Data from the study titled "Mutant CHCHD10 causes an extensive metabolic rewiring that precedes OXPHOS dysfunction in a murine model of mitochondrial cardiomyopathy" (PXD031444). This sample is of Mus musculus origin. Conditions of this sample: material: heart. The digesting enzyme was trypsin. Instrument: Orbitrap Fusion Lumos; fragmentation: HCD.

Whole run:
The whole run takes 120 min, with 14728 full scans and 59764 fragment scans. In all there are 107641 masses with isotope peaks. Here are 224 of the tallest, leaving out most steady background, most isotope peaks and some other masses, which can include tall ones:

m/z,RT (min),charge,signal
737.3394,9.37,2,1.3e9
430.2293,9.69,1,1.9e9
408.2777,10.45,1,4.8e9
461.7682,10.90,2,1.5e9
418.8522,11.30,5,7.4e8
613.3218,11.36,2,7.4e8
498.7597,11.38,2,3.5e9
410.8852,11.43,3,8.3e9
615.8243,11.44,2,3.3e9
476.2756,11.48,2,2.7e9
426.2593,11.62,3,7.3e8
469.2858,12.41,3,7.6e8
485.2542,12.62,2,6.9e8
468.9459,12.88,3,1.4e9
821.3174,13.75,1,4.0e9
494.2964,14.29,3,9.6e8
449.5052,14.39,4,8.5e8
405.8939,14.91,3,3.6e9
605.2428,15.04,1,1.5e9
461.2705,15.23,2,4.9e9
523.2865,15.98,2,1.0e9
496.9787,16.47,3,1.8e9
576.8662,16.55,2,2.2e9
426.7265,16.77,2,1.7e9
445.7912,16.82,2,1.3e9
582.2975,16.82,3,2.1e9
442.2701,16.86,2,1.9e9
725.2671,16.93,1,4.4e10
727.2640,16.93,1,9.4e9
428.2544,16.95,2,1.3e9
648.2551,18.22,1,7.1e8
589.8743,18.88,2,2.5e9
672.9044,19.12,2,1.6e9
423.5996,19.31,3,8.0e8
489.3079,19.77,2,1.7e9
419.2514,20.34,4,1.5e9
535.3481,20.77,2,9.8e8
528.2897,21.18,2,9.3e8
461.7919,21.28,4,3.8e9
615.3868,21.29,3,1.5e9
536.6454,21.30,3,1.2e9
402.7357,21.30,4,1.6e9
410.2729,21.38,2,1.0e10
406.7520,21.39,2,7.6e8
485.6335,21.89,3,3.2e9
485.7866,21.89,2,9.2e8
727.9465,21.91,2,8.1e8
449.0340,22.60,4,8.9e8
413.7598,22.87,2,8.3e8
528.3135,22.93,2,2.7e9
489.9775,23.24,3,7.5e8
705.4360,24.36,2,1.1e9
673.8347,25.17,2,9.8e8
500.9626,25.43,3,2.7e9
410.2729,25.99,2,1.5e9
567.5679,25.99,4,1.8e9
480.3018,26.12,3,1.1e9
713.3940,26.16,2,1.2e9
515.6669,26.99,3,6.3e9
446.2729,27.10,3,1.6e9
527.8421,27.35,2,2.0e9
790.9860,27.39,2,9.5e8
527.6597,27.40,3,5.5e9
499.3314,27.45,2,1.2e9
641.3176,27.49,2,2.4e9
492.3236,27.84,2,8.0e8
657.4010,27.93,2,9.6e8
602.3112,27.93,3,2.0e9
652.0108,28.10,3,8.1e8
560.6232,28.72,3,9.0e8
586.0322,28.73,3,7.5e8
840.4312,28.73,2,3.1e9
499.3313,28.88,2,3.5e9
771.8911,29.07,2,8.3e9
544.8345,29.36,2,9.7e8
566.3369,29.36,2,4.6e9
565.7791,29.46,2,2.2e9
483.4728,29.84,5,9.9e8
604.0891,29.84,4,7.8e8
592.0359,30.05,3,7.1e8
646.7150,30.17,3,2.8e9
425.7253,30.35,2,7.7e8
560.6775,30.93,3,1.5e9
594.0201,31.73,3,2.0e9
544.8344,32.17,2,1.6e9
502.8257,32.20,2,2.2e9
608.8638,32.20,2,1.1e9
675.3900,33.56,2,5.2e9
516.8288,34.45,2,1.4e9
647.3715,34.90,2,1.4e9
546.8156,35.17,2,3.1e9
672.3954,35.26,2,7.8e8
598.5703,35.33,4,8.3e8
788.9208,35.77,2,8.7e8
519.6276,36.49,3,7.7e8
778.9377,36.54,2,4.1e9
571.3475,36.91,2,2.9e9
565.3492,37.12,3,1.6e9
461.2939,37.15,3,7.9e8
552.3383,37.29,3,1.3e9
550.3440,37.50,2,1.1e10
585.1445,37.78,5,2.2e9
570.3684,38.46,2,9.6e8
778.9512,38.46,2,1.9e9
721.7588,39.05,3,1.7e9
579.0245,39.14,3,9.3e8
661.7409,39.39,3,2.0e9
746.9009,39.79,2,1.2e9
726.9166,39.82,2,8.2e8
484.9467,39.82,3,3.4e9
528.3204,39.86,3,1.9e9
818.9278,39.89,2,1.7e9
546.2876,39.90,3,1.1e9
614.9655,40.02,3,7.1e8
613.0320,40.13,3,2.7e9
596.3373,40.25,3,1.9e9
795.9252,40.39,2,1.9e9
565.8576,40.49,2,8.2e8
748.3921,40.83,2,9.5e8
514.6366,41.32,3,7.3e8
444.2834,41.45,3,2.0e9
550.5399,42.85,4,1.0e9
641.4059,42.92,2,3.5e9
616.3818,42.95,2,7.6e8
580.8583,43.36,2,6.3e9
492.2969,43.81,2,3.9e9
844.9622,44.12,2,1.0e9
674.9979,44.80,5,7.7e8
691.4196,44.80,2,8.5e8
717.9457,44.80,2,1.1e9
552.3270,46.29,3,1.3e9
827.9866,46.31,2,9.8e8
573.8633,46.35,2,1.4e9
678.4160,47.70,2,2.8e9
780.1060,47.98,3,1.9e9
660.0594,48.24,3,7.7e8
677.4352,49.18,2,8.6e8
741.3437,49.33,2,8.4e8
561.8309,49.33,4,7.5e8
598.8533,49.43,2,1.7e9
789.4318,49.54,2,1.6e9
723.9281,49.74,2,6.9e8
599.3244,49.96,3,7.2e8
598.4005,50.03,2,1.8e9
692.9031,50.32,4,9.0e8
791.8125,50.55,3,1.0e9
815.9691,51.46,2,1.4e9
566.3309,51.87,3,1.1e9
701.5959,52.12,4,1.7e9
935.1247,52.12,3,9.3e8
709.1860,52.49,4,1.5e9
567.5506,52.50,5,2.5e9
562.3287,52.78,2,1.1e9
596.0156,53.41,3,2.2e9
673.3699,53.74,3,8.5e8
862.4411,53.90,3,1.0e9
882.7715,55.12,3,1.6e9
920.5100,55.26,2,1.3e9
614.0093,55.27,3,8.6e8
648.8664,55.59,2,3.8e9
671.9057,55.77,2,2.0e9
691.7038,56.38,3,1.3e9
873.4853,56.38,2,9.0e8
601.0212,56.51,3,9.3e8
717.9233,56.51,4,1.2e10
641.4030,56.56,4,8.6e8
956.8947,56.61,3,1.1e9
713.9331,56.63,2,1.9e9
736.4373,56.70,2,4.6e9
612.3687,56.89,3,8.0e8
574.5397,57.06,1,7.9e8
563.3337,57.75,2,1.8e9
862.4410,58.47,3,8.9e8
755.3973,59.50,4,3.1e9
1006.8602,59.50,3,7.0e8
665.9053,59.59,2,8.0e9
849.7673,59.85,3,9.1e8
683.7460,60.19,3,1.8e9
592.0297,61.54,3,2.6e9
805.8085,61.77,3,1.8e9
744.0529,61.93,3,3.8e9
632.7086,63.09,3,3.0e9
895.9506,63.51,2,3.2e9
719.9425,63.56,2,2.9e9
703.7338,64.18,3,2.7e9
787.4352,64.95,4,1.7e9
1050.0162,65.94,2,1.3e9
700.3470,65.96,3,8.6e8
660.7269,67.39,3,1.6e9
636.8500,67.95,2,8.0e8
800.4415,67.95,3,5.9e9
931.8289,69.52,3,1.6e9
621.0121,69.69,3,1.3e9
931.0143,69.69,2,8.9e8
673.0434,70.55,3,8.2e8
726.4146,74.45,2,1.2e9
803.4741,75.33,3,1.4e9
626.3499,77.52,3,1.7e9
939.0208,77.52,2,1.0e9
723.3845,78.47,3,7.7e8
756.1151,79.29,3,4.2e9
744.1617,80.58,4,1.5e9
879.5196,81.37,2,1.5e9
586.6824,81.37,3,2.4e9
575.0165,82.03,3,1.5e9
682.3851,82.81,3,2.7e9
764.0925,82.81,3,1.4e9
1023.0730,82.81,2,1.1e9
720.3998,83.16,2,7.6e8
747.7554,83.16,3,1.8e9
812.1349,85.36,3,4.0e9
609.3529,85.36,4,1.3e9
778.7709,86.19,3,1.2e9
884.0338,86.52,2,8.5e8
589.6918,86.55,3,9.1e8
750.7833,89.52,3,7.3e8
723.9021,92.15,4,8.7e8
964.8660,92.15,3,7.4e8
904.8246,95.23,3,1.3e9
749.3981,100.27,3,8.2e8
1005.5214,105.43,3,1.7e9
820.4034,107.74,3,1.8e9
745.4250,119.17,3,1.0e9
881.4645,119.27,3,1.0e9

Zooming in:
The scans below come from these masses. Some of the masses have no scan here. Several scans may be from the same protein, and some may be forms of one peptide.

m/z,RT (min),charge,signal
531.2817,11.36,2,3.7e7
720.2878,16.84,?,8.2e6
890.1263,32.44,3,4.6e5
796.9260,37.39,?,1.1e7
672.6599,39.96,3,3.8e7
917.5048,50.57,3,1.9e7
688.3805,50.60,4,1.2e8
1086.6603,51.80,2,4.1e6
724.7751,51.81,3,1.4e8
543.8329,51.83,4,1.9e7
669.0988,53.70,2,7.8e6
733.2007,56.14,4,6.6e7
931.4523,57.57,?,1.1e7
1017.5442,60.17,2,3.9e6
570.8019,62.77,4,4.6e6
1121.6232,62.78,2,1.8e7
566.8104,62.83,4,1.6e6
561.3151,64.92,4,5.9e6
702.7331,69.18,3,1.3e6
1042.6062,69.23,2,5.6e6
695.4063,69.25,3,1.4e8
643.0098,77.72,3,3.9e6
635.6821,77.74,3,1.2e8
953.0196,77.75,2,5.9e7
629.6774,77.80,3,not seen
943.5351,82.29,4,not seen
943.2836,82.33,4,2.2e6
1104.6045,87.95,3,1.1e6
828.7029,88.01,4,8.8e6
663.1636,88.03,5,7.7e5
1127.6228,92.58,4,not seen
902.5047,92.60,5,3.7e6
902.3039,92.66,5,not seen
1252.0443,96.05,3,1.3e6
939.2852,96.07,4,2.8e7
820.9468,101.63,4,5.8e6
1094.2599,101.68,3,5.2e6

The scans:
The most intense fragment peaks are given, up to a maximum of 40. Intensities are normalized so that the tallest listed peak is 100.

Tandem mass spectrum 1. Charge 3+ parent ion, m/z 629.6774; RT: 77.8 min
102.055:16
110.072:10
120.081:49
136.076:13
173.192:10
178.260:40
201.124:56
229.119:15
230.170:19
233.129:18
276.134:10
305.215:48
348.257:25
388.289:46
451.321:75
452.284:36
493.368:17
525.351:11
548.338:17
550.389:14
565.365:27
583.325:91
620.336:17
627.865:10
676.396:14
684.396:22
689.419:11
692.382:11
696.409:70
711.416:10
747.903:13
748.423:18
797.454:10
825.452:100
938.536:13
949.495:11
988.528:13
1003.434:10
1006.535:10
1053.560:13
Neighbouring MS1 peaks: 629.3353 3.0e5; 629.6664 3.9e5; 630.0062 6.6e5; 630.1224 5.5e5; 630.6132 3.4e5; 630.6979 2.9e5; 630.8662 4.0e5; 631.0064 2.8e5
Top candidate: [TMTpro]-FMIELDGTE[Dehydrated]NK[TMTpro] (0.65); or [TMTpro]-FMIELDGT[Dehydrated]ENK[TMTpro] (0.20)
What each peak is (top candidate):
b4 825.452
b2 583.325
y1 451.321
b3 696.409
int LD-CO 201.124
F immonium 120.081
intact tag 305.215
b1 452.284
y2 565.365
y2-NH3 548.338
E immonium 102.055
int LD 229.119
y3 676.396
b5 938.536
b6 1053.560
y6 949.495
a4 797.454

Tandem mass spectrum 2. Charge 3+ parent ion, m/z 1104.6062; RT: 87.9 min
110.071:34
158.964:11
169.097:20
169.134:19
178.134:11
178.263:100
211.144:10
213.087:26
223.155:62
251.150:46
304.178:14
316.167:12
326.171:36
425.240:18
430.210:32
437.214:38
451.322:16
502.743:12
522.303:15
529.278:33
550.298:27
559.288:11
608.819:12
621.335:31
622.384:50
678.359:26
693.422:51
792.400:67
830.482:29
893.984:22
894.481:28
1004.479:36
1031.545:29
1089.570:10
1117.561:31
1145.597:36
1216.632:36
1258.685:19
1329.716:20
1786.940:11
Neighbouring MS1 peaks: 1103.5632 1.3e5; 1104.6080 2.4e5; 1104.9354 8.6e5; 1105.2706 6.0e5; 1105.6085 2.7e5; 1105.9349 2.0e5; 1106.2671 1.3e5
Top candidate: HIADLAGNPDLVLPVPAFNVINGGSHAGNK[TMTpro] (0.99)
What each peak is:
b8 792.400
a2 223.155
y4 693.422
y3 622.384
b2 251.150
b4 437.214
b12 1216.632
int PDL 326.171
y9 1145.597
b10 1004.479
H immonium 110.071
int PAFNV 529.278
int PAFN 430.210
b6 621.335
b11 1117.561
y5 830.482
y15 2+ 13C 894.481
b5 550.298
int PD 213.087
b7 678.359
y15 2+ 893.984
int PA 169.097
b13 1329.716
y10 1258.685
int PDLV 425.240
y1 451.322
a5 522.303
b3-H2O 304.178
b10 2+ 502.743
b12 2+ 608.819
int PAF 316.167
b11 2+ 559.288
y15 1786.940
a11 1089.570
int LP 211.144

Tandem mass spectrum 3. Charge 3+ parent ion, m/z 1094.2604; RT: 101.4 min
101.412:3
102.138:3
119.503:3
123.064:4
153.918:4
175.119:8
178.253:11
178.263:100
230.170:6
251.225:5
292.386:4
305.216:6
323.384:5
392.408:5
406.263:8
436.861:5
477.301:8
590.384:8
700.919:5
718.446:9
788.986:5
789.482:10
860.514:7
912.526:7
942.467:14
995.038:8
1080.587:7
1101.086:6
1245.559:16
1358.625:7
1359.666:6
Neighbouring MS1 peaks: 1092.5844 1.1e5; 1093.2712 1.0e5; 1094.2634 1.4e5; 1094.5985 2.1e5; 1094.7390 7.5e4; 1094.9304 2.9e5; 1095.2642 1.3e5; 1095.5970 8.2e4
Top candidate: [TMTpro]-TAIQAAGYPDK[TMTpro]VVIGMDVAASEFYR (0.99)
What each peak is:
y11 1245.559
y8 942.467
b5 789.482
b4 718.446
b1 406.263
y1 175.119
b3 590.384
y15 2+ 995.038
b2 477.301
b6 860.514
b8 1080.587
b12 2+ 912.526
y12 1358.625
y17 2+ 1101.086
intact tag 305.216

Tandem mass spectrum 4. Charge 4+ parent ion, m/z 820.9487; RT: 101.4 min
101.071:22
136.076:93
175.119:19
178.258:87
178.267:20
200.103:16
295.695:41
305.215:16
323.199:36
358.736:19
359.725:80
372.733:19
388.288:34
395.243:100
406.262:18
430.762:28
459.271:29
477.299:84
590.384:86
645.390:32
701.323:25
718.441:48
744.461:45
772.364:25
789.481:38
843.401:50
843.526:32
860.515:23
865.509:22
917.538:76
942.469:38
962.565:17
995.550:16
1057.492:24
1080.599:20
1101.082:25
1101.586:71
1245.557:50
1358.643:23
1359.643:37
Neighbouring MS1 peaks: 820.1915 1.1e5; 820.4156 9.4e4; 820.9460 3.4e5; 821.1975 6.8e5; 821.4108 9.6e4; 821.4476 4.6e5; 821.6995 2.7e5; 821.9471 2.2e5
Same neutral mass as scan 3, in a different charge state and at about the same time. Shared peaks include scan 3's b5, b6, b8, y1, y8, y11, y12 and y17 2+.
Top candidate: [TMTpro]-TAIQAAGYPDK[TMTpro]VVIGMDVAASEFYR (0.99)
What each peak is:
Y immonium 136.076
b3 590.384
b2 477.299
b7 917.538
y11 1245.557
y7 843.401
b4 718.441
int PDK[TMTpro]V 744.461
b5 789.481
y8 942.469
y12 13C 1359.643
int PDK[TMTpro]VV 843.526
int PDK[TMTpro] 645.390
y5 701.323
y17 2+ 1101.082
y6 772.364
y9 1057.492
b6 860.515
y12 1358.643
Q immonium 101.071
b8 1080.599
y1 175.119
b1 406.262
intact tag 305.215
int QA 200.103

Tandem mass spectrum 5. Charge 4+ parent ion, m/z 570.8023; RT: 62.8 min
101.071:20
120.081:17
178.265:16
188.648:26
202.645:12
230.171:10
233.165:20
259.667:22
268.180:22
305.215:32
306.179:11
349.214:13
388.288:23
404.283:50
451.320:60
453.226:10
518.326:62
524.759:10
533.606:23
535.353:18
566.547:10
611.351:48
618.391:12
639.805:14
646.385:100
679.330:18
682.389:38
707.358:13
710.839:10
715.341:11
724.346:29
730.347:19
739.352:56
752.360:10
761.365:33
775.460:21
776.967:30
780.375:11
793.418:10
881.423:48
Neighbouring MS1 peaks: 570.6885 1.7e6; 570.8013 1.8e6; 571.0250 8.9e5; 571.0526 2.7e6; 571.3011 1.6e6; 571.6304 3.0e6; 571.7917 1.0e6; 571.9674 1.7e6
Top candidate: [TMTpro]-VNQIGSVTESLQAC[Carbamidomethyl]K[TMTpro] plus a calcium ion in place of two protons (+37.947 Da), site not determined (0.45); or [TMTpro]-VNQIGSVTESIQAC[Carbamidomethyl]K[TMTpro], carrying a calcium ion in place of two protons (+37.947 Da) at an undetermined site (0.45)
What each peak is (top candidate):
b3 646.385
b2 518.326
y1 451.320
b1 404.283
y2 611.351
y3 682.389
y11 2+ 761.365
intact tag 305.215
y10-NH3 2+ 724.346
Q immonium 101.071
y8 2+ 639.805
a3 618.391
y2 2+ 306.179
y4-NH3 793.418
y11-H2O 2+ 752.360
precursor-NH3 4+ 566.547

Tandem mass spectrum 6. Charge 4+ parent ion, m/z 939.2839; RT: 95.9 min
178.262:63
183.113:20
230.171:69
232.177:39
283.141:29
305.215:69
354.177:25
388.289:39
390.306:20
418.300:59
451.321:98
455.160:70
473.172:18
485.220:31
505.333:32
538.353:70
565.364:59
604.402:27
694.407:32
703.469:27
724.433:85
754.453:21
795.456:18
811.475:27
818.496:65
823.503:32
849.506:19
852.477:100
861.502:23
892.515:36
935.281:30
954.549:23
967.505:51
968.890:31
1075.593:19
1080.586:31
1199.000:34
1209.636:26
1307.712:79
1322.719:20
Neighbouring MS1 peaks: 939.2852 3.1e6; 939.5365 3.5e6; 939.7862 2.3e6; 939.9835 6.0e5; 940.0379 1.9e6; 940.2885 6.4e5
Top candidate: [TMTpro]-LSVVDQEK[TMTpro]VDK[TMTpro]FMIELDGTENK[TMTpro] (0.99)
What each peak is:
y5 852.477
y1 451.321
intact tag 305.215
b5 818.496
y2 565.364
b1 418.300
y6 967.505
y3 694.407
b2 505.333
y7 1080.586
b3 604.402
b4 703.469
b13 3+ 811.475
y8 1209.636
b10 2+ 861.502
b8 2+ 754.453
a1 390.306
y9 1322.719
b7 1075.593
y4 795.456

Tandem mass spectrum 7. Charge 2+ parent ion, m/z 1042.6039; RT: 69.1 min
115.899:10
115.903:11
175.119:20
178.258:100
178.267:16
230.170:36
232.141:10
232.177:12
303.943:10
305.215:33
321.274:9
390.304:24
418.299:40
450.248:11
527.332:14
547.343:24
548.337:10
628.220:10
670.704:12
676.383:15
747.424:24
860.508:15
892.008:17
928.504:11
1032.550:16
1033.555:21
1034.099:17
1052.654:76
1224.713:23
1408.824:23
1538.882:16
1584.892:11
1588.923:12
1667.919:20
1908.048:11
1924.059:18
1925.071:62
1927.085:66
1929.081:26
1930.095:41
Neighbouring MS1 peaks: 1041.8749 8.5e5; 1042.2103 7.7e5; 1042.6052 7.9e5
Top candidate: [TMTpro]-IEEALGDK[TMTpro]AVFAGR (0.99)
What each peak is:
y7 1052.654
b1 418.299
intact tag 305.215
b4 747.424
b2 547.343
a1 390.304
y11 1408.824
y9 1224.713
b7 13C 1033.555
y1 175.119
precursor-NH3 2+ 1034.099
b7 1032.550
b5 860.508
b3 676.383
y4 450.248
y2 232.141

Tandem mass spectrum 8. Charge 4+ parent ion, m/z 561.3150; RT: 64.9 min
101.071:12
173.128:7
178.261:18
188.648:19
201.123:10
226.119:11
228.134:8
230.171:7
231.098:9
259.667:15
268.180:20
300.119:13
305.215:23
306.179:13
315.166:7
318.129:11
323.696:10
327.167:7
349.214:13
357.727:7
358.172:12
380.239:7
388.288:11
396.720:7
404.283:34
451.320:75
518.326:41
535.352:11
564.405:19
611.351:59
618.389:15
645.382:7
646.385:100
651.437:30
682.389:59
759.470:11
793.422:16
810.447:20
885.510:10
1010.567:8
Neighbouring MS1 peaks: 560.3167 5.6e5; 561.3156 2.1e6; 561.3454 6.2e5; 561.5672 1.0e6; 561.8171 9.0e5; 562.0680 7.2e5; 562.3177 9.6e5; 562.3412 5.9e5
Top candidate: [TMTpro]-VNQIGSVTESLQAC[Carbamidomethyl]K[TMTpro] (0.50); or [TMTpro]-VNQIGSVTESIQAC[Carbamidomethyl]K[TMTpro] (0.50)
What each peak is (top candidate):
b3 646.385
y1 451.320
y3 682.389
y2 611.351
b2 518.326
b1 404.283
intact tag 305.215
y4 810.447
y4-NH3 793.422
a3 618.389
int TES-H2O 300.119
y2 2+ 306.179
Q immonium 101.071
b4 759.470
int TES 318.129
b6-H2O 885.510
int VT 201.123
int TE 231.098
y6 1010.567
int VT-CO 173.128

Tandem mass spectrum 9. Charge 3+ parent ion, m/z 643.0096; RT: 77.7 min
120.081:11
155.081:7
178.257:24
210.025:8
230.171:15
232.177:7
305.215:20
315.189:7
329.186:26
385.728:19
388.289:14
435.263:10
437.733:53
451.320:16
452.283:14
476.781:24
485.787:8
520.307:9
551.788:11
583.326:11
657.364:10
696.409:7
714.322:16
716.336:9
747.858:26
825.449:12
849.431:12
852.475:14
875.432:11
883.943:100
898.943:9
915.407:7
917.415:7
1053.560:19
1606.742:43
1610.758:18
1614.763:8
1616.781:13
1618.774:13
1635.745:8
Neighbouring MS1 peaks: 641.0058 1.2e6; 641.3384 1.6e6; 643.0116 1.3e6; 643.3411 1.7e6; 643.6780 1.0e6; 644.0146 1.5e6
Top candidate: [TMTpro]-FMIELDGTENK[TMTpro] with a sodium ion in place of a proton (+21.982 Da) (unlocalised) (0.90)
What each peak is:
y5 2+ 437.733
intact tag 305.215
b6 1053.560
y1 451.320
b1 452.283
b4 825.449
b2 583.326
y7 2+ 551.788
F immonium 120.081
b3 696.409

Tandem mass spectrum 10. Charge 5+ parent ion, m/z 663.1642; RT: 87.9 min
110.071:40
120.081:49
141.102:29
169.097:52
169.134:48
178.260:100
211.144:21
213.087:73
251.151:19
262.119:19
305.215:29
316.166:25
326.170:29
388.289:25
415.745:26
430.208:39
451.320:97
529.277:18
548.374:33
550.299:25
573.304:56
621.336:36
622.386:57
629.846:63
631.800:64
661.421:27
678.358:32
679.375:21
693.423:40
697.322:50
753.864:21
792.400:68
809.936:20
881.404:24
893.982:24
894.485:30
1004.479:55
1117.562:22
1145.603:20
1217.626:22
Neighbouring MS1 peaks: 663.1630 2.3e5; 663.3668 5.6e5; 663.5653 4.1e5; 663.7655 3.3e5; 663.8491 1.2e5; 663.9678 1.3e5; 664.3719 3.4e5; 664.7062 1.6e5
The same neutral mass as scan 2, in a different charge state and at about the same time. Recurring here: that scan's b8, b10, b11, y1, y3, y4, y9 and y15 2+.
Top candidate: HIADLAGNPDLVLPVPAFNVINGGSHAGNK[TMTpro] (0.99)
What each peak is:
y1 451.320
int PD 213.087
b8 792.400
y10 2+ 629.846
y3 622.386
y9 2+ 573.304
b10 1004.479
int PA 169.097
F immonium 120.081
y4 693.423
H immonium 110.071
int PAFN 430.208
b6 621.336
b7 678.358
y15 2+ 13C 894.485
int PDL 326.170
int PA-CO 141.102
intact tag 305.215
y5 2+ 415.745
int PAF 316.166
b5 550.299
y15 2+ 893.982
b11 1117.562
y11 2+ 679.375
int LP 211.144
y9 1145.603
y13 2+ 809.936
int FN 262.119
b2 251.151
int PAFNV 529.277

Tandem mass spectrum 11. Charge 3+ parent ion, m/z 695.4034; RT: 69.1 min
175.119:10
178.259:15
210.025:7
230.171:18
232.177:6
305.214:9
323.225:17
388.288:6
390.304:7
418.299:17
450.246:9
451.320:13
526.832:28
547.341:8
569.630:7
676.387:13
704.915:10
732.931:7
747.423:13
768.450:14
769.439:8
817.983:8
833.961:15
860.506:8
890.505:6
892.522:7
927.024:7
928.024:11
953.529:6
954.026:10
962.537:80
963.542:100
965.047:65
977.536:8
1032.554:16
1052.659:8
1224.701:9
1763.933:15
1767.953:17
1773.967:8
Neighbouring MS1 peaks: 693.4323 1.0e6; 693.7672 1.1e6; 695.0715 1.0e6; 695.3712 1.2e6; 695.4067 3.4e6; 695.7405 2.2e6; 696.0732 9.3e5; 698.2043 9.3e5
The same neutral mass as scan 7, in a different charge state and at about the same time. The peaks in common include scan 7's b3, b4, b5, b7, y1, y4, y7 and y9.
Top candidate: [TMTpro]-IEEALGDK[TMTpro]AVFAGR (0.99)
What each peak is:
y7 2+ 526.832
b1 418.299
b7 1032.554
y13 2+ 833.961
b9 2+ 768.450
b4 747.423
b3 676.387
y11 2+ 704.915
y1 175.119
y9 1224.701
intact tag 305.214
y4 450.246
b2 547.341
y7 1052.659
y12 2+ 769.439
b5 860.506
b10 2+ 817.983
b8 2+ 732.931
a1 390.304

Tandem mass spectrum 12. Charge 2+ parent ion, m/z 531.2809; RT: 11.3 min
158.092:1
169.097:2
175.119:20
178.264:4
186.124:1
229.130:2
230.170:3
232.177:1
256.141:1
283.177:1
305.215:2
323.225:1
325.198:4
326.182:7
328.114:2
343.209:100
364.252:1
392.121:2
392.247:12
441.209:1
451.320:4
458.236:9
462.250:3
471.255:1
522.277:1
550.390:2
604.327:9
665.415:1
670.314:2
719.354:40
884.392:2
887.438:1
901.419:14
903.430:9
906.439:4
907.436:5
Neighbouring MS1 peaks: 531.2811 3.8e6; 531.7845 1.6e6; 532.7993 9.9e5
Top candidate: [TMTpro]-SPDDPAR (0.98)
What each peak is:
y3 343.209
b4 719.354
y1 175.119
b1 392.247
b3 604.327
y4 458.236
y3-NH3 326.182
y3-H2O 325.198
y6 670.314
intact tag 305.215
int PA 169.097
int PDD 328.114
y2-NH3 229.130
y1-NH3 158.092
a1 364.252
precursor-H2O 2+ 522.277
y4-NH3 441.209
b6 887.438

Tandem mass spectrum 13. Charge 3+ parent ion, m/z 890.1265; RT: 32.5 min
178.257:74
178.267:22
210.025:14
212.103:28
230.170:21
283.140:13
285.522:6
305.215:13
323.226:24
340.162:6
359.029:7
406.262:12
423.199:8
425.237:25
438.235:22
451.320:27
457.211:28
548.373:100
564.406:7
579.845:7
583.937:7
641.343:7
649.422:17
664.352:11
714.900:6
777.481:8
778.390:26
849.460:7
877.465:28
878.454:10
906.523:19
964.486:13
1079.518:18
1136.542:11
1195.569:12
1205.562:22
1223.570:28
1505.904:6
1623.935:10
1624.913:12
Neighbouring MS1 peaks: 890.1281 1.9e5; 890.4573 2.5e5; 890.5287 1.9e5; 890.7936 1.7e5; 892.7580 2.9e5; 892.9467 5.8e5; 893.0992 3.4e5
Top candidate: [TMTpro]-TEENVSDGSPNAGTVEQTPK[TMTpro] (0.99)
What each peak is:
y2 548.373
b9 1223.570
b5 877.465
int PN 212.103
y1 451.320
b4 778.390
b9-H2O 1205.562
y5 906.523
b7 1079.518
y3 649.422
intact tag 305.215
int PNA 283.140
b6 964.486
b1 406.262
a9 1195.569
b8 1136.542
b3 664.352
y4 777.481
a5 849.460
int PNAG 340.162

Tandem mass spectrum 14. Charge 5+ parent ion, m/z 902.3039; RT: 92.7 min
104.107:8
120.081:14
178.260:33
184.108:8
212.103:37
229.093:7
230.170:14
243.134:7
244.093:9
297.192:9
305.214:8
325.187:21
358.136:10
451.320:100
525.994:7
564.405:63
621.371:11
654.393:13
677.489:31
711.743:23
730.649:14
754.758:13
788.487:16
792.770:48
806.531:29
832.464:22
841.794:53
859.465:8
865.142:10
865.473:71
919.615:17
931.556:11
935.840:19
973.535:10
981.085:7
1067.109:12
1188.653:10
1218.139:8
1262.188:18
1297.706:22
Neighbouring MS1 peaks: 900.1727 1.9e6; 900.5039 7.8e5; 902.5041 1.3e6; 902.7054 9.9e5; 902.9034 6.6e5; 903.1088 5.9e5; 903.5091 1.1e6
Top candidate: [TMTpro]-AK[TMTpro]YGK[TMTpro]DATNVGDEGGFAPNILENNEALELLK[TMTpro] (0.99)
What each peak is:
y1 451.320
b17 3+ 865.473
y2 564.405
b16 3+ 841.794
b15 3+ 792.770
int PN 212.103
y3 677.489
y4 806.531
b12 3+ 711.743
b17 2+ 1297.706
int PNI 325.187
b19 3+ 935.840
b16 2+ 1262.188
y5 919.615
b6 2+ 788.487
F immonium 120.081
b10 3+ 654.393
b13 3+ 754.758
b12 2+ 1067.109
b9 2+ 931.556
b9 3+ 621.371
b15 2+ 1188.653
int ENN 358.136
b20 3+ 973.535
int EN 244.093
int PN-CO 184.108
intact tag 305.214
int LE 243.134
int NN 229.093
b6 3+ 525.994
b10 2+ 981.085

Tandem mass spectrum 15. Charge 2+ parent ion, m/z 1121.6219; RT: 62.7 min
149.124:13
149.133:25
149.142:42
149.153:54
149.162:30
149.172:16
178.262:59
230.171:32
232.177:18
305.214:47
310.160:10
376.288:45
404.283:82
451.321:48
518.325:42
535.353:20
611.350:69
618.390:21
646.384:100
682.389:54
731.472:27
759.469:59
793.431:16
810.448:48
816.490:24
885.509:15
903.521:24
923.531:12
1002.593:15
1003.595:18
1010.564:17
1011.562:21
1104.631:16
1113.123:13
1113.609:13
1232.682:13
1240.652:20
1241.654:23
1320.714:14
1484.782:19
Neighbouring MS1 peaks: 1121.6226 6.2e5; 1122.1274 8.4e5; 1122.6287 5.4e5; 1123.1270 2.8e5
Top candidate: [TMTpro]-VNQIGSVTESLQAC[Carbamidomethyl]K[TMTpro] (0.50); or [TMTpro]-VNQIGSVTESIQAC[Carbamidomethyl]K[TMTpro] (0.50)
What each peak is (top candidate):
b3 646.384
b1 404.283
y2 611.350
b4 759.469
y3 682.389
y4 810.448
y1 451.321
intact tag 305.214
a1 376.288
b2 518.325
a4 731.472
b5 816.490
b6 903.521
y8 13C 1241.654
y6 13C 1011.562
a3 618.390
y8 1240.652
b7 13C 1003.595
y6 1010.564
b7 1002.593
b6-H2O 885.509
b9 1232.682
y5 923.531

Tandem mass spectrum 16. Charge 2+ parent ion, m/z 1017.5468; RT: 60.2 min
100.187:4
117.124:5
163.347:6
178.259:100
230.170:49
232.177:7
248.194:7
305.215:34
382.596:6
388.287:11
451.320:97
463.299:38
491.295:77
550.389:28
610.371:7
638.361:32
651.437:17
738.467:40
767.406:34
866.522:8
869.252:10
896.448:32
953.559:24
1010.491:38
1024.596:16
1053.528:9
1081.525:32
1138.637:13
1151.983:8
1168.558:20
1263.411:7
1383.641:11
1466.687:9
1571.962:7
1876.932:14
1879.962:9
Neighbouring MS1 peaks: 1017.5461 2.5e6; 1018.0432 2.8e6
Top candidate: [TMTpro]-WFEENASQSTVK[TMTpro] (0.99)
What each peak is:
y1 451.320
b1 491.295
y4 738.467
b5 1010.491
a1 463.299
intact tag 305.215
b3 767.406
b4 896.448
b2 638.361
b6 1081.525
y2 550.389
y6 953.559
b7 1168.558
y3 651.437
y7 1024.596
y8 1138.637
b9 1383.641
b10-H2O 1466.687
a6 1053.528
y5 866.522
a2 610.371

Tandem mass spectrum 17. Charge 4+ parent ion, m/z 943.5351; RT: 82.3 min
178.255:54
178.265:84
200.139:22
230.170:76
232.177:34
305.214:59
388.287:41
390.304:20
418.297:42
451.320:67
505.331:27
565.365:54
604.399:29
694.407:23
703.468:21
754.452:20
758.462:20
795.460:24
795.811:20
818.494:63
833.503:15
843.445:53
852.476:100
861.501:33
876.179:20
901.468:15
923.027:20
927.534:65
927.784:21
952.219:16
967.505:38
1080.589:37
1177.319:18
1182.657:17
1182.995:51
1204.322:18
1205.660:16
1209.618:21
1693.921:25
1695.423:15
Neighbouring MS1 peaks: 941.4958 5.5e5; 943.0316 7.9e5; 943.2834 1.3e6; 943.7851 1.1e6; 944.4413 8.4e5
Top candidate: [TMTpro]-LSVVDQEK[TMTpro]VDK[TMTpro]FM[Oxidation]IELDGTENK[TMTpro] with an M+1 precursor (0.99)
What each peak is:
y5 852.476
y1 451.320
b5 818.494
intact tag 305.214
y2 565.365
b1 418.297
y6 967.505
y7 1080.589
b10 2+ 861.501
b3 604.399
b2 505.331
y4 795.460
y3 694.407
b4 703.468
y8 1209.618
a1 390.304
b8 2+ 754.452

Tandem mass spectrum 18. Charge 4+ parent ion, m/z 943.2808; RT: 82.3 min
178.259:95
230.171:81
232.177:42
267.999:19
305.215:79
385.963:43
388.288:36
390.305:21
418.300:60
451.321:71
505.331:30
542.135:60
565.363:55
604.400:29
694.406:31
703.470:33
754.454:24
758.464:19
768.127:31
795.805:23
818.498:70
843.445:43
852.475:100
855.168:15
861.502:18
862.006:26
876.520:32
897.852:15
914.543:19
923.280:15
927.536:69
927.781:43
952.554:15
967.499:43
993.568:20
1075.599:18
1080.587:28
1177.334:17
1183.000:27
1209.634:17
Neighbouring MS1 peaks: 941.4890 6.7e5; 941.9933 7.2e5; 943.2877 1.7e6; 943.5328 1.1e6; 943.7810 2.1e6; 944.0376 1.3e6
Relative to scan 6, this peptide measures about 15.99 Da heavier. The peaks in common include scan 6's b10 2+, y1, y2, y3, y5, y6, y7 and y8.
Top candidate: [TMTpro]-LSVVDQEK[TMTpro]VDK[TMTpro]FM[Oxidation]IELDGTENK[TMTpro] (0.99)
What each peak is:
y5 852.475
intact tag 305.215
y1 451.321
b5 818.498
b1 418.300
y2 565.363
y6 967.499
b4 703.470
y3 694.406
b2 505.331
b3 604.400
y7 1080.587
b10 2+ 13C 862.006
b8 2+ 754.454
a1 390.305
b7 1075.599
b10 2+ 861.502
y8 1209.634

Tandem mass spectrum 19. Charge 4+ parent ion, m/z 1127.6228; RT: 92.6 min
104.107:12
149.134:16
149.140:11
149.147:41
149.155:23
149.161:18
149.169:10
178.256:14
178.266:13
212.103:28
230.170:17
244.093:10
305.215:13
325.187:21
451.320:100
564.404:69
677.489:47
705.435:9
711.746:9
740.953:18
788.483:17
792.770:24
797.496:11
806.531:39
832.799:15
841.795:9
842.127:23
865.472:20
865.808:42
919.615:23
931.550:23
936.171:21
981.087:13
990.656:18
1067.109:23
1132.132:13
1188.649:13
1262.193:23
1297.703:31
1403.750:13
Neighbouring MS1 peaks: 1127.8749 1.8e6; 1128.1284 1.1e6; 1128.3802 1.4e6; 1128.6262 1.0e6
The same neutral mass as scan 14, in a different charge state and at about the same time. Recurring here: that scan's b16 3+, b17 2+, b17 3+, y1, y2, y3, y4 and y5.
Top candidate: [TMTpro]-AK[TMTpro]YGK[TMTpro]DATNVGDEGGFAPNILENNEALELLK[TMTpro] (0.90)
What each peak is:
y1 451.320
y2 564.404
y3 677.489
b17 3+ 13C 865.808
y4 806.531
b17 2+ 1297.703
int PN 212.103
b15 3+ 792.770
b16 2+ 1262.193
b9 2+ 931.550
y5 919.615
b16 3+ 13C 842.127
b12 2+ 1067.109
int PNI 325.187
b17 3+ 865.472
y6 990.656
b6 2+ 788.483
b15 2+ 1188.649
intact tag 305.215
b10 2+ 981.087
int EN 244.093
b12 3+ 711.746
b16 3+ 841.795

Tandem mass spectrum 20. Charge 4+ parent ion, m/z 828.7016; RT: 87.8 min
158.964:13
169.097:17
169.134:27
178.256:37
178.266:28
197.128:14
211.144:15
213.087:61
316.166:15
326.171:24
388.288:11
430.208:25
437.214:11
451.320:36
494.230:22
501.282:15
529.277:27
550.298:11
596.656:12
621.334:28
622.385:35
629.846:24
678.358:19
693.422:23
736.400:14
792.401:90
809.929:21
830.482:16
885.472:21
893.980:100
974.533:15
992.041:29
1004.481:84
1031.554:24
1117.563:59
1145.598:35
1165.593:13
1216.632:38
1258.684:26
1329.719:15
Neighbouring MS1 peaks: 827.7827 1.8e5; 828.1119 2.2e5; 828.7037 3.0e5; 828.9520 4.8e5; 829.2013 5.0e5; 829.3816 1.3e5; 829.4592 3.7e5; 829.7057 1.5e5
Same neutral mass as scan 10, in a different charge state and at about the same time. The peaks in common include scan 10's b11, y1, y3, y4, y9, y10 2+, y13 2+ and y15 2+.
Top candidate: HIADLAGNPDLVLPVPAFNVINGGSHAGNK[TMTpro] (0.99)
What each peak is:
y15 2+ 893.980
b8 792.401
b10 1004.481
int PD 213.087
b11 1117.563
b12 1216.632
y1 451.320
y9 1145.598
y3 622.385
y17 2+ 992.041
b6 621.334
int PV-CO 169.134
int PAFNV 529.277
y10 1258.684
int PAFN 430.208
int PDL 326.171
y10 2+ 629.846
y8 1031.554
y4 693.422
b10-NH3 2+ 494.230
y13 2+ 809.929
y15-NH3 2+ 885.472
b7 678.358
int PA 169.097
y5 830.482
y7 974.533
b13 1329.719
int LP 211.144
int PAF 316.166
y12 2+ 736.400
int PV 197.128
b4 437.214
b5 550.298

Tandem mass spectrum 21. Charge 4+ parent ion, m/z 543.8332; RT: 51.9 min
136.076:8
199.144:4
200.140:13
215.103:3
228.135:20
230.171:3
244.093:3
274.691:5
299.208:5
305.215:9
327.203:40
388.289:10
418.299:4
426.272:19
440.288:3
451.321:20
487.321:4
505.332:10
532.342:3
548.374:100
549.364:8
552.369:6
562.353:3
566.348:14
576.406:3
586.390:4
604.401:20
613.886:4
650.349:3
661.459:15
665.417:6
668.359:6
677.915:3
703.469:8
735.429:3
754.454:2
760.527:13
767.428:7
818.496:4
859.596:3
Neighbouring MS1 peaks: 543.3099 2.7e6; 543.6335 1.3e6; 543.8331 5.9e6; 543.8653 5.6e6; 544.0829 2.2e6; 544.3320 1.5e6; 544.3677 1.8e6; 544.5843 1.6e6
Against scan 6, the neutral mass is about 1581.80 Da lighter. The peaks in common include scan 6's b1, b2, b3, b4, b5, b8 2+ and y1.
Top candidate: [TMTpro]-LSVVDQEK[TMTpro]VDK[TMTpro] (0.99)
What each peak is:
b3 604.401
y1 451.321
y2 566.348
b2 505.332
intact tag 305.215
y4 2+ 549.364
b4 703.469
y3 665.417
b3-H2O 586.390
b5 818.496
b2-H2O 487.321
y5 2+ 613.886
b1 418.299
y7 2+ 735.429
a3 576.406
y6 2+ 677.915
b8 2+ 754.454

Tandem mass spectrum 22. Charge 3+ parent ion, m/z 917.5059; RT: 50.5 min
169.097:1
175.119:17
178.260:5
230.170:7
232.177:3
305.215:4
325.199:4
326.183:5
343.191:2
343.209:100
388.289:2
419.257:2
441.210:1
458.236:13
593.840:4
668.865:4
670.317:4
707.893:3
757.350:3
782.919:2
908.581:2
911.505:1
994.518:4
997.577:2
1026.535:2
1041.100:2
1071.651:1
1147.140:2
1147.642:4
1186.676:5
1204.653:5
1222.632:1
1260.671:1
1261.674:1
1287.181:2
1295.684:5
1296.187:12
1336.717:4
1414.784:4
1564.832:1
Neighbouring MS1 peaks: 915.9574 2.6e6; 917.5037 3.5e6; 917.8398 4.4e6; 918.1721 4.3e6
Against scan 12, the neutral mass is about 1688.95 Da heavier. The peaks in common include scan 12's y1, y3, y4 and y6.
Top candidate: [TMTpro]-NGK[TMTpro]YDLDFK[TMTpro]SPDDPAR (0.99)
What each peak is:
y3 343.209
y1 175.119
y4 458.236
y3-NH3 326.183
b13 2+ 1204.653
b5 1186.676
y9 1336.717
b5 2+ 593.840
b7 1414.784
y9 2+ 668.865
intact tag 305.215
y3-H2O 325.199
y6 670.317
b12 2+ 13C 1147.642
y7 757.350
b7 2+ 707.893
b1 419.257
b3 908.581
b12 2+ 1147.140
y11 2+ 782.919
b9 2+ 997.577
b10 2+ 1041.100
y11 1564.832
precursor-H2O 3+ 911.505
y4-NH3 441.210
int PA 169.097
b4 1071.651

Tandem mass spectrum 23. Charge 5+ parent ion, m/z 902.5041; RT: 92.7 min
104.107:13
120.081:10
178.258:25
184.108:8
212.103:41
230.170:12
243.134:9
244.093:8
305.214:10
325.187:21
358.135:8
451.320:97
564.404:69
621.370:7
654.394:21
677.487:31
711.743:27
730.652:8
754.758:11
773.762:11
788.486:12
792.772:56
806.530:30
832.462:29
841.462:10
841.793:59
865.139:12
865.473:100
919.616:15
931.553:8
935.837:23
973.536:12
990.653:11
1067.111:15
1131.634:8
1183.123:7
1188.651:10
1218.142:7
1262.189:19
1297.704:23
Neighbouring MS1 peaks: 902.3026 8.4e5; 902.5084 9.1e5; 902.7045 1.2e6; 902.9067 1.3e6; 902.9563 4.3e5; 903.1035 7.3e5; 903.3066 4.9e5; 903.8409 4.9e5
Top candidate: [TMTpro]-AK[TMTpro]YGK[TMTpro]DATNVGDEGGFAPNILENNEALELLK[TMTpro] with an M+1 precursor (0.98)
What each peak is:
b17 3+ 865.473
y1 451.320
y2 564.404
b16 3+ 841.793
b15 3+ 792.772
int PN 212.103
y3 677.487
y4 806.530
b12 3+ 711.743
b19 3+ 935.837
b17 2+ 1297.704
int PNI 325.187
b10 3+ 654.394
b16 2+ 1262.189
y5 919.616
b12 2+ 1067.111
b20 3+ 973.536
b6 2+ 788.486
y6 990.653
b13 3+ 754.758
b14 3+ 773.762
b15 2+ 1188.651
F immonium 120.081
intact tag 305.214
int LE 243.134
int EN 244.093
b13 2+ 1131.634
b9 2+ 931.553
int PN-CO 184.108
int ENN 358.135
b9 3+ 621.370

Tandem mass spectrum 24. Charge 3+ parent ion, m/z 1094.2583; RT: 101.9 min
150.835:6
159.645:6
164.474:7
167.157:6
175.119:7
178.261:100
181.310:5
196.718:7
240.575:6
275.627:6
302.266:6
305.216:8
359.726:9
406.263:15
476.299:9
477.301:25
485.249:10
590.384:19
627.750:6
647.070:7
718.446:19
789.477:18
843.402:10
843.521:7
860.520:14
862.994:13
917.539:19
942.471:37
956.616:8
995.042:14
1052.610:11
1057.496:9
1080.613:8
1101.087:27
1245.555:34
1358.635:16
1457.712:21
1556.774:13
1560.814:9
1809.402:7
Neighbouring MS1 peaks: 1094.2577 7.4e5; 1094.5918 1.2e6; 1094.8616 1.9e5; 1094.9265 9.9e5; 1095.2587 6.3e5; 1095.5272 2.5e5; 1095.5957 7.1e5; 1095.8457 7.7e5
Same precursor as scan 3. The peaks in common include scan 3's b5, b6, y1, y8, y11, y12, y15 2+ and y17 2+.
Top candidate: [TMTpro]-TAIQAAGYPDK[TMTpro]VVIGMDVAASEFYR (0.99)
What each peak is:
y8 942.471
y11 1245.555
y17 2+ 1101.087
b2 477.301
y13 1457.712
b3 590.384
b7 917.539
b4 718.446
b5 789.477
y12 1358.635
b1 406.263
y15 2+ 995.042
b6 860.520
y14 1556.774
b11 2+ 862.994
a8 1052.610
y3 485.249
y7 843.402
y9 1057.496
b8 1080.613
intact tag 305.216
int PDK[TMTpro]VVI 956.616
y1 175.119

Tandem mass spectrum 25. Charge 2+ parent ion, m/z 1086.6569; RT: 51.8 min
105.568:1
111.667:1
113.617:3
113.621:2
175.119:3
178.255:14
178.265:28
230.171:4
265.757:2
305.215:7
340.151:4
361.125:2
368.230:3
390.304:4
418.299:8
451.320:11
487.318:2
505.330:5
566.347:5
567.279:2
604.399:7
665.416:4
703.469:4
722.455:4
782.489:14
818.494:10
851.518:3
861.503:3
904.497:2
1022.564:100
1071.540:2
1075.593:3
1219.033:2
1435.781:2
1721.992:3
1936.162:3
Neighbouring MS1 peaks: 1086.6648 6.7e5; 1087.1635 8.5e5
The same neutral mass as scan 21, in a different charge state and at about the same time. Shared peaks include scan 21's b1, b2, b3, b4, b5, y1, y2 and y3.
Top candidate: [TMTpro]-LSVVDQEK[TMTpro]VDK[TMTpro] (0.99)
What each peak is:
y1 451.320
b5 818.494
b1 418.299
b3 604.399
intact tag 305.215
b2 505.330
y2 566.347
a1 390.304
y3 665.416
b4 703.469
b10 1721.992
b7 1075.593
b10 2+ 861.503
b2-H2O 487.318

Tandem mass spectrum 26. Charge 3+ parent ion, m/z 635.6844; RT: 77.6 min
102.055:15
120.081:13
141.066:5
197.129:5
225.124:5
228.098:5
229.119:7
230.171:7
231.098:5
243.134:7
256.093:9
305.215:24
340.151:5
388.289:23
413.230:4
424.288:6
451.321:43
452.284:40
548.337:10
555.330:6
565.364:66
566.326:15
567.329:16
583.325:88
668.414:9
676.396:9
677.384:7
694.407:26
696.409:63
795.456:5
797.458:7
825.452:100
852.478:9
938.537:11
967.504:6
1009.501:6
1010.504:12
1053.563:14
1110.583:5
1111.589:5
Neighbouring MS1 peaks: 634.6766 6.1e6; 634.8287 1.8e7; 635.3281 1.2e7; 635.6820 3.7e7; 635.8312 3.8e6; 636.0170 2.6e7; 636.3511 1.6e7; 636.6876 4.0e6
Against scan 9, this peptide measures about 21.98 Da lighter. Recurring here: scan 9's b1, b2, b3, b4, b6 and y1.
Top candidate: [TMTpro]-FMIELDGTENK[TMTpro] (0.99)
What each peak is:
b4 825.452
b2 583.325
y2 565.364
b3 696.409
y1 451.321
b1 452.284
y3 694.407
intact tag 305.215
E immonium 102.055
b6 1053.563
F immonium 120.081
b5 938.537
y2-NH3 548.337
y3-H2O 676.396
a3 668.414
y5 852.478
y3-NH3 677.384
a4 797.458
int LD 229.119
int IE 243.134
y6 967.504
a2 555.330
a1 424.288
int IE-H2O 225.124
b7 13C 1111.589
y4 795.456
int TE 231.098
b7 1110.583

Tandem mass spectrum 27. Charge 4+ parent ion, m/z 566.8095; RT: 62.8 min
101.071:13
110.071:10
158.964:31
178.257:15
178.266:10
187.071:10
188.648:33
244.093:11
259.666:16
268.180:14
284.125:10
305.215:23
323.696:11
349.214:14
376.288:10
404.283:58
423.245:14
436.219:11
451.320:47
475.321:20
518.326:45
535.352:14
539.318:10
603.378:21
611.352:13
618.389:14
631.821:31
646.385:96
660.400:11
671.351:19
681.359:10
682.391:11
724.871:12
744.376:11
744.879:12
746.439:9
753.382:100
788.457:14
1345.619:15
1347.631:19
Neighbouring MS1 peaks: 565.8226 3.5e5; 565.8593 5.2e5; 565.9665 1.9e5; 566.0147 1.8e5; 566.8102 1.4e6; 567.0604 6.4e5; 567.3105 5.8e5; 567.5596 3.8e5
Top candidate: [TMTpro]-VNQIGSVTESLQAC[Carbamidomethyl]K[TMTpro] plus a sodium ion in place of a proton (+21.982 Da), site not determined (0.45); or [TMTpro]-VNQIGSVTESIQAC[Carbamidomethyl]K[TMTpro], carrying a sodium ion in place of a proton (+21.982 Da) at an undetermined site (0.45)
What each peak is (top candidate):
y11 2+ 753.382
b3 646.385
b1 404.283
y1 451.320
b2 518.326
y8 2+ 631.821
intact tag 305.215
a3 618.389
y2 611.352
Q immonium 101.071
y10 2+ 724.871
y11-H2O 2+ 13C 744.879
y3 682.391
y11-H2O 2+ 744.376
a1 376.288
y9 2+ 681.359

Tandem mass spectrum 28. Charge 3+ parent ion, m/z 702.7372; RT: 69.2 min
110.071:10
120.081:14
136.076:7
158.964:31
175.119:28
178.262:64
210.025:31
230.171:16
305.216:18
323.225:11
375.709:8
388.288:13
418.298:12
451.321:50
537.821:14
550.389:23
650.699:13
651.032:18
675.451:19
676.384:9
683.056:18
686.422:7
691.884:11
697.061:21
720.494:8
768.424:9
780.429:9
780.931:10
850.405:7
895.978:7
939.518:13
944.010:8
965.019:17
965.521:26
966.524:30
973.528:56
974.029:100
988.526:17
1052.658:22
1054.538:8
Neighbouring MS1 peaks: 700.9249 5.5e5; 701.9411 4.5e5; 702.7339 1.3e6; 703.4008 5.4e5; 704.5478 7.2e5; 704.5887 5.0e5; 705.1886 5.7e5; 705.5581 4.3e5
Top candidate: [TMTpro]-IEEALGDK[TMTpro]AVFAGR with a sodium ion in place of a proton (+21.982 Da) (unlocalised) (0.40)
What each peak is:
y1 175.119
y7 1052.658
precursor-NH3 3+ 697.061
intact tag 305.216
F immonium 120.081
b1 418.298
y12 2+ 13C 780.931
b3 676.384
y12 2+ 780.429
b7 1054.538

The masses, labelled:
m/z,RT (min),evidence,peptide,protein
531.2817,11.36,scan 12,[TMTpro]-SPDDPAR,Eno3
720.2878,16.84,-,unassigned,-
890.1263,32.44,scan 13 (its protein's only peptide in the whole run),[TMTpro]-TEENVSDGSPNAGTVEQTPK[TMTpro],Cdkn1b (rests on one peptide)
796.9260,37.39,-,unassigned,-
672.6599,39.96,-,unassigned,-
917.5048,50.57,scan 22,[TMTpro]-NGK[TMTpro]YDLDFK[TMTpro]SPDDPAR,Eno3
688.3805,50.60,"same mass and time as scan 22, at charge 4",[TMTpro]-NGK[TMTpro]YDLDFK[TMTpro]SPDDPAR,Eno3
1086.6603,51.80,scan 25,[TMTpro]-LSVVDQEK[TMTpro]VDK[TMTpro],Eno3
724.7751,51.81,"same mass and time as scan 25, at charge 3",[TMTpro]-LSVVDQEK[TMTpro]VDK[TMTpro],Eno3
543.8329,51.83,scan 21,[TMTpro]-LSVVDQEK[TMTpro]VDK[TMTpro],Eno3
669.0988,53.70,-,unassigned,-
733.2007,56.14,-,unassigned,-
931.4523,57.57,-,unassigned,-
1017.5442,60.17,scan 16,[TMTpro]-WFEENASQSTVK[TMTpro],Ilf2
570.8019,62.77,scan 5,"[TMTpro]-VNQIGSVTESLQAC[Carbamidomethyl]K[TMTpro] plus a calcium ion in place of two protons (+37.947 Da), site not determined (I or L uncertain)",Eno3 (or a close relative)
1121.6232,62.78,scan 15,[TMTpro]-VNQIGSVTESLQAC[Carbamidomethyl]K[TMTpro] (I or L uncertain),Eno3 (or a close relative)
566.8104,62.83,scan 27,"[TMTpro]-VNQIGSVTESLQAC[Carbamidomethyl]K[TMTpro], carrying a sodium ion in place of a proton (+21.982 Da) at an undetermined site (I or L uncertain)",Eno3 (or a close relative)
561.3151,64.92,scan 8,[TMTpro]-VNQIGSVTESLQAC[Carbamidomethyl]K[TMTpro] (I or L uncertain),Eno3 (or a close relative)
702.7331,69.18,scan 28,[TMTpro]-IEEALGDK[TMTpro]AVFAGR with a sodium ion in place of a proton (+21.982 Da) (unlocalised) (only a guess),"Eno3, if the peptide is right"
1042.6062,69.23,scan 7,[TMTpro]-IEEALGDK[TMTpro]AVFAGR,Eno3
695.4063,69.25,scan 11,[TMTpro]-IEEALGDK[TMTpro]AVFAGR,Eno3
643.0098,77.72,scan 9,[TMTpro]-FMIELDGTENK[TMTpro] + a sodium ion in place of a proton (+21.982 Da) (site open),Eno3
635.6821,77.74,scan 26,[TMTpro]-FMIELDGTENK[TMTpro],Eno3
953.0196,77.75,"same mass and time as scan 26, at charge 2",[TMTpro]-FMIELDGTENK[TMTpro],Eno3
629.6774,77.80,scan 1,[TMTpro]-FMIELDGTE[Dehydrated]NK[TMTpro] (site uncertain),Eno3
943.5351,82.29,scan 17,[TMTpro]-LSVVDQEK[TMTpro]VDK[TMTpro]FM[Oxidation]IELDGTENK[TMTpro] with an M+1 precursor,Eno3
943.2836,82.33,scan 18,[TMTpro]-LSVVDQEK[TMTpro]VDK[TMTpro]FM[Oxidation]IELDGTENK[TMTpro],Eno3
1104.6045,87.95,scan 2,HIADLAGNPDLVLPVPAFNVINGGSHAGNK[TMTpro],Eno3
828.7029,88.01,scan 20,HIADLAGNPDLVLPVPAFNVINGGSHAGNK[TMTpro],Eno3
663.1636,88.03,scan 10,HIADLAGNPDLVLPVPAFNVINGGSHAGNK[TMTpro],Eno3
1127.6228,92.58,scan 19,[TMTpro]-AK[TMTpro]YGK[TMTpro]DATNVGDEGGFAPNILENNEALELLK[TMTpro],Eno3
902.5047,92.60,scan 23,[TMTpro]-AK[TMTpro]YGK[TMTpro]DATNVGDEGGFAPNILENNEALELLK[TMTpro] with an M+1 precursor,Eno3
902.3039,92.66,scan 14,[TMTpro]-AK[TMTpro]YGK[TMTpro]DATNVGDEGGFAPNILENNEALELLK[TMTpro],Eno3
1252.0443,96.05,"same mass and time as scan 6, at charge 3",[TMTpro]-LSVVDQEK[TMTpro]VDK[TMTpro]FMIELDGTENK[TMTpro],Eno3
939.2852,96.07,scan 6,[TMTpro]-LSVVDQEK[TMTpro]VDK[TMTpro]FMIELDGTENK[TMTpro],Eno3
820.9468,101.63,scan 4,[TMTpro]-TAIQAAGYPDK[TMTpro]VVIGMDVAASEFYR,Eno3
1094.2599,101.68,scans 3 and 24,[TMTpro]-TAIQAAGYPDK[TMTpro]VVIGMDVAASEFYR,Eno3

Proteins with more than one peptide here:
- Scans 1, 2, 3, 4, 5, 6, 7, 8, 9, 10, 11, 12, 14, 15, 17, 18, 19, 20, 21, 22, 23, 24, 25, 26 and 27: 10 peptides of Beta-enolase (Eno3, P21550). These scans cover residues 82-103, 133-162, 198-269, 344-358 and 413-426 of its 434 residues. 1 of the peptides could also come from a close relative. Scan 28 may belong here too.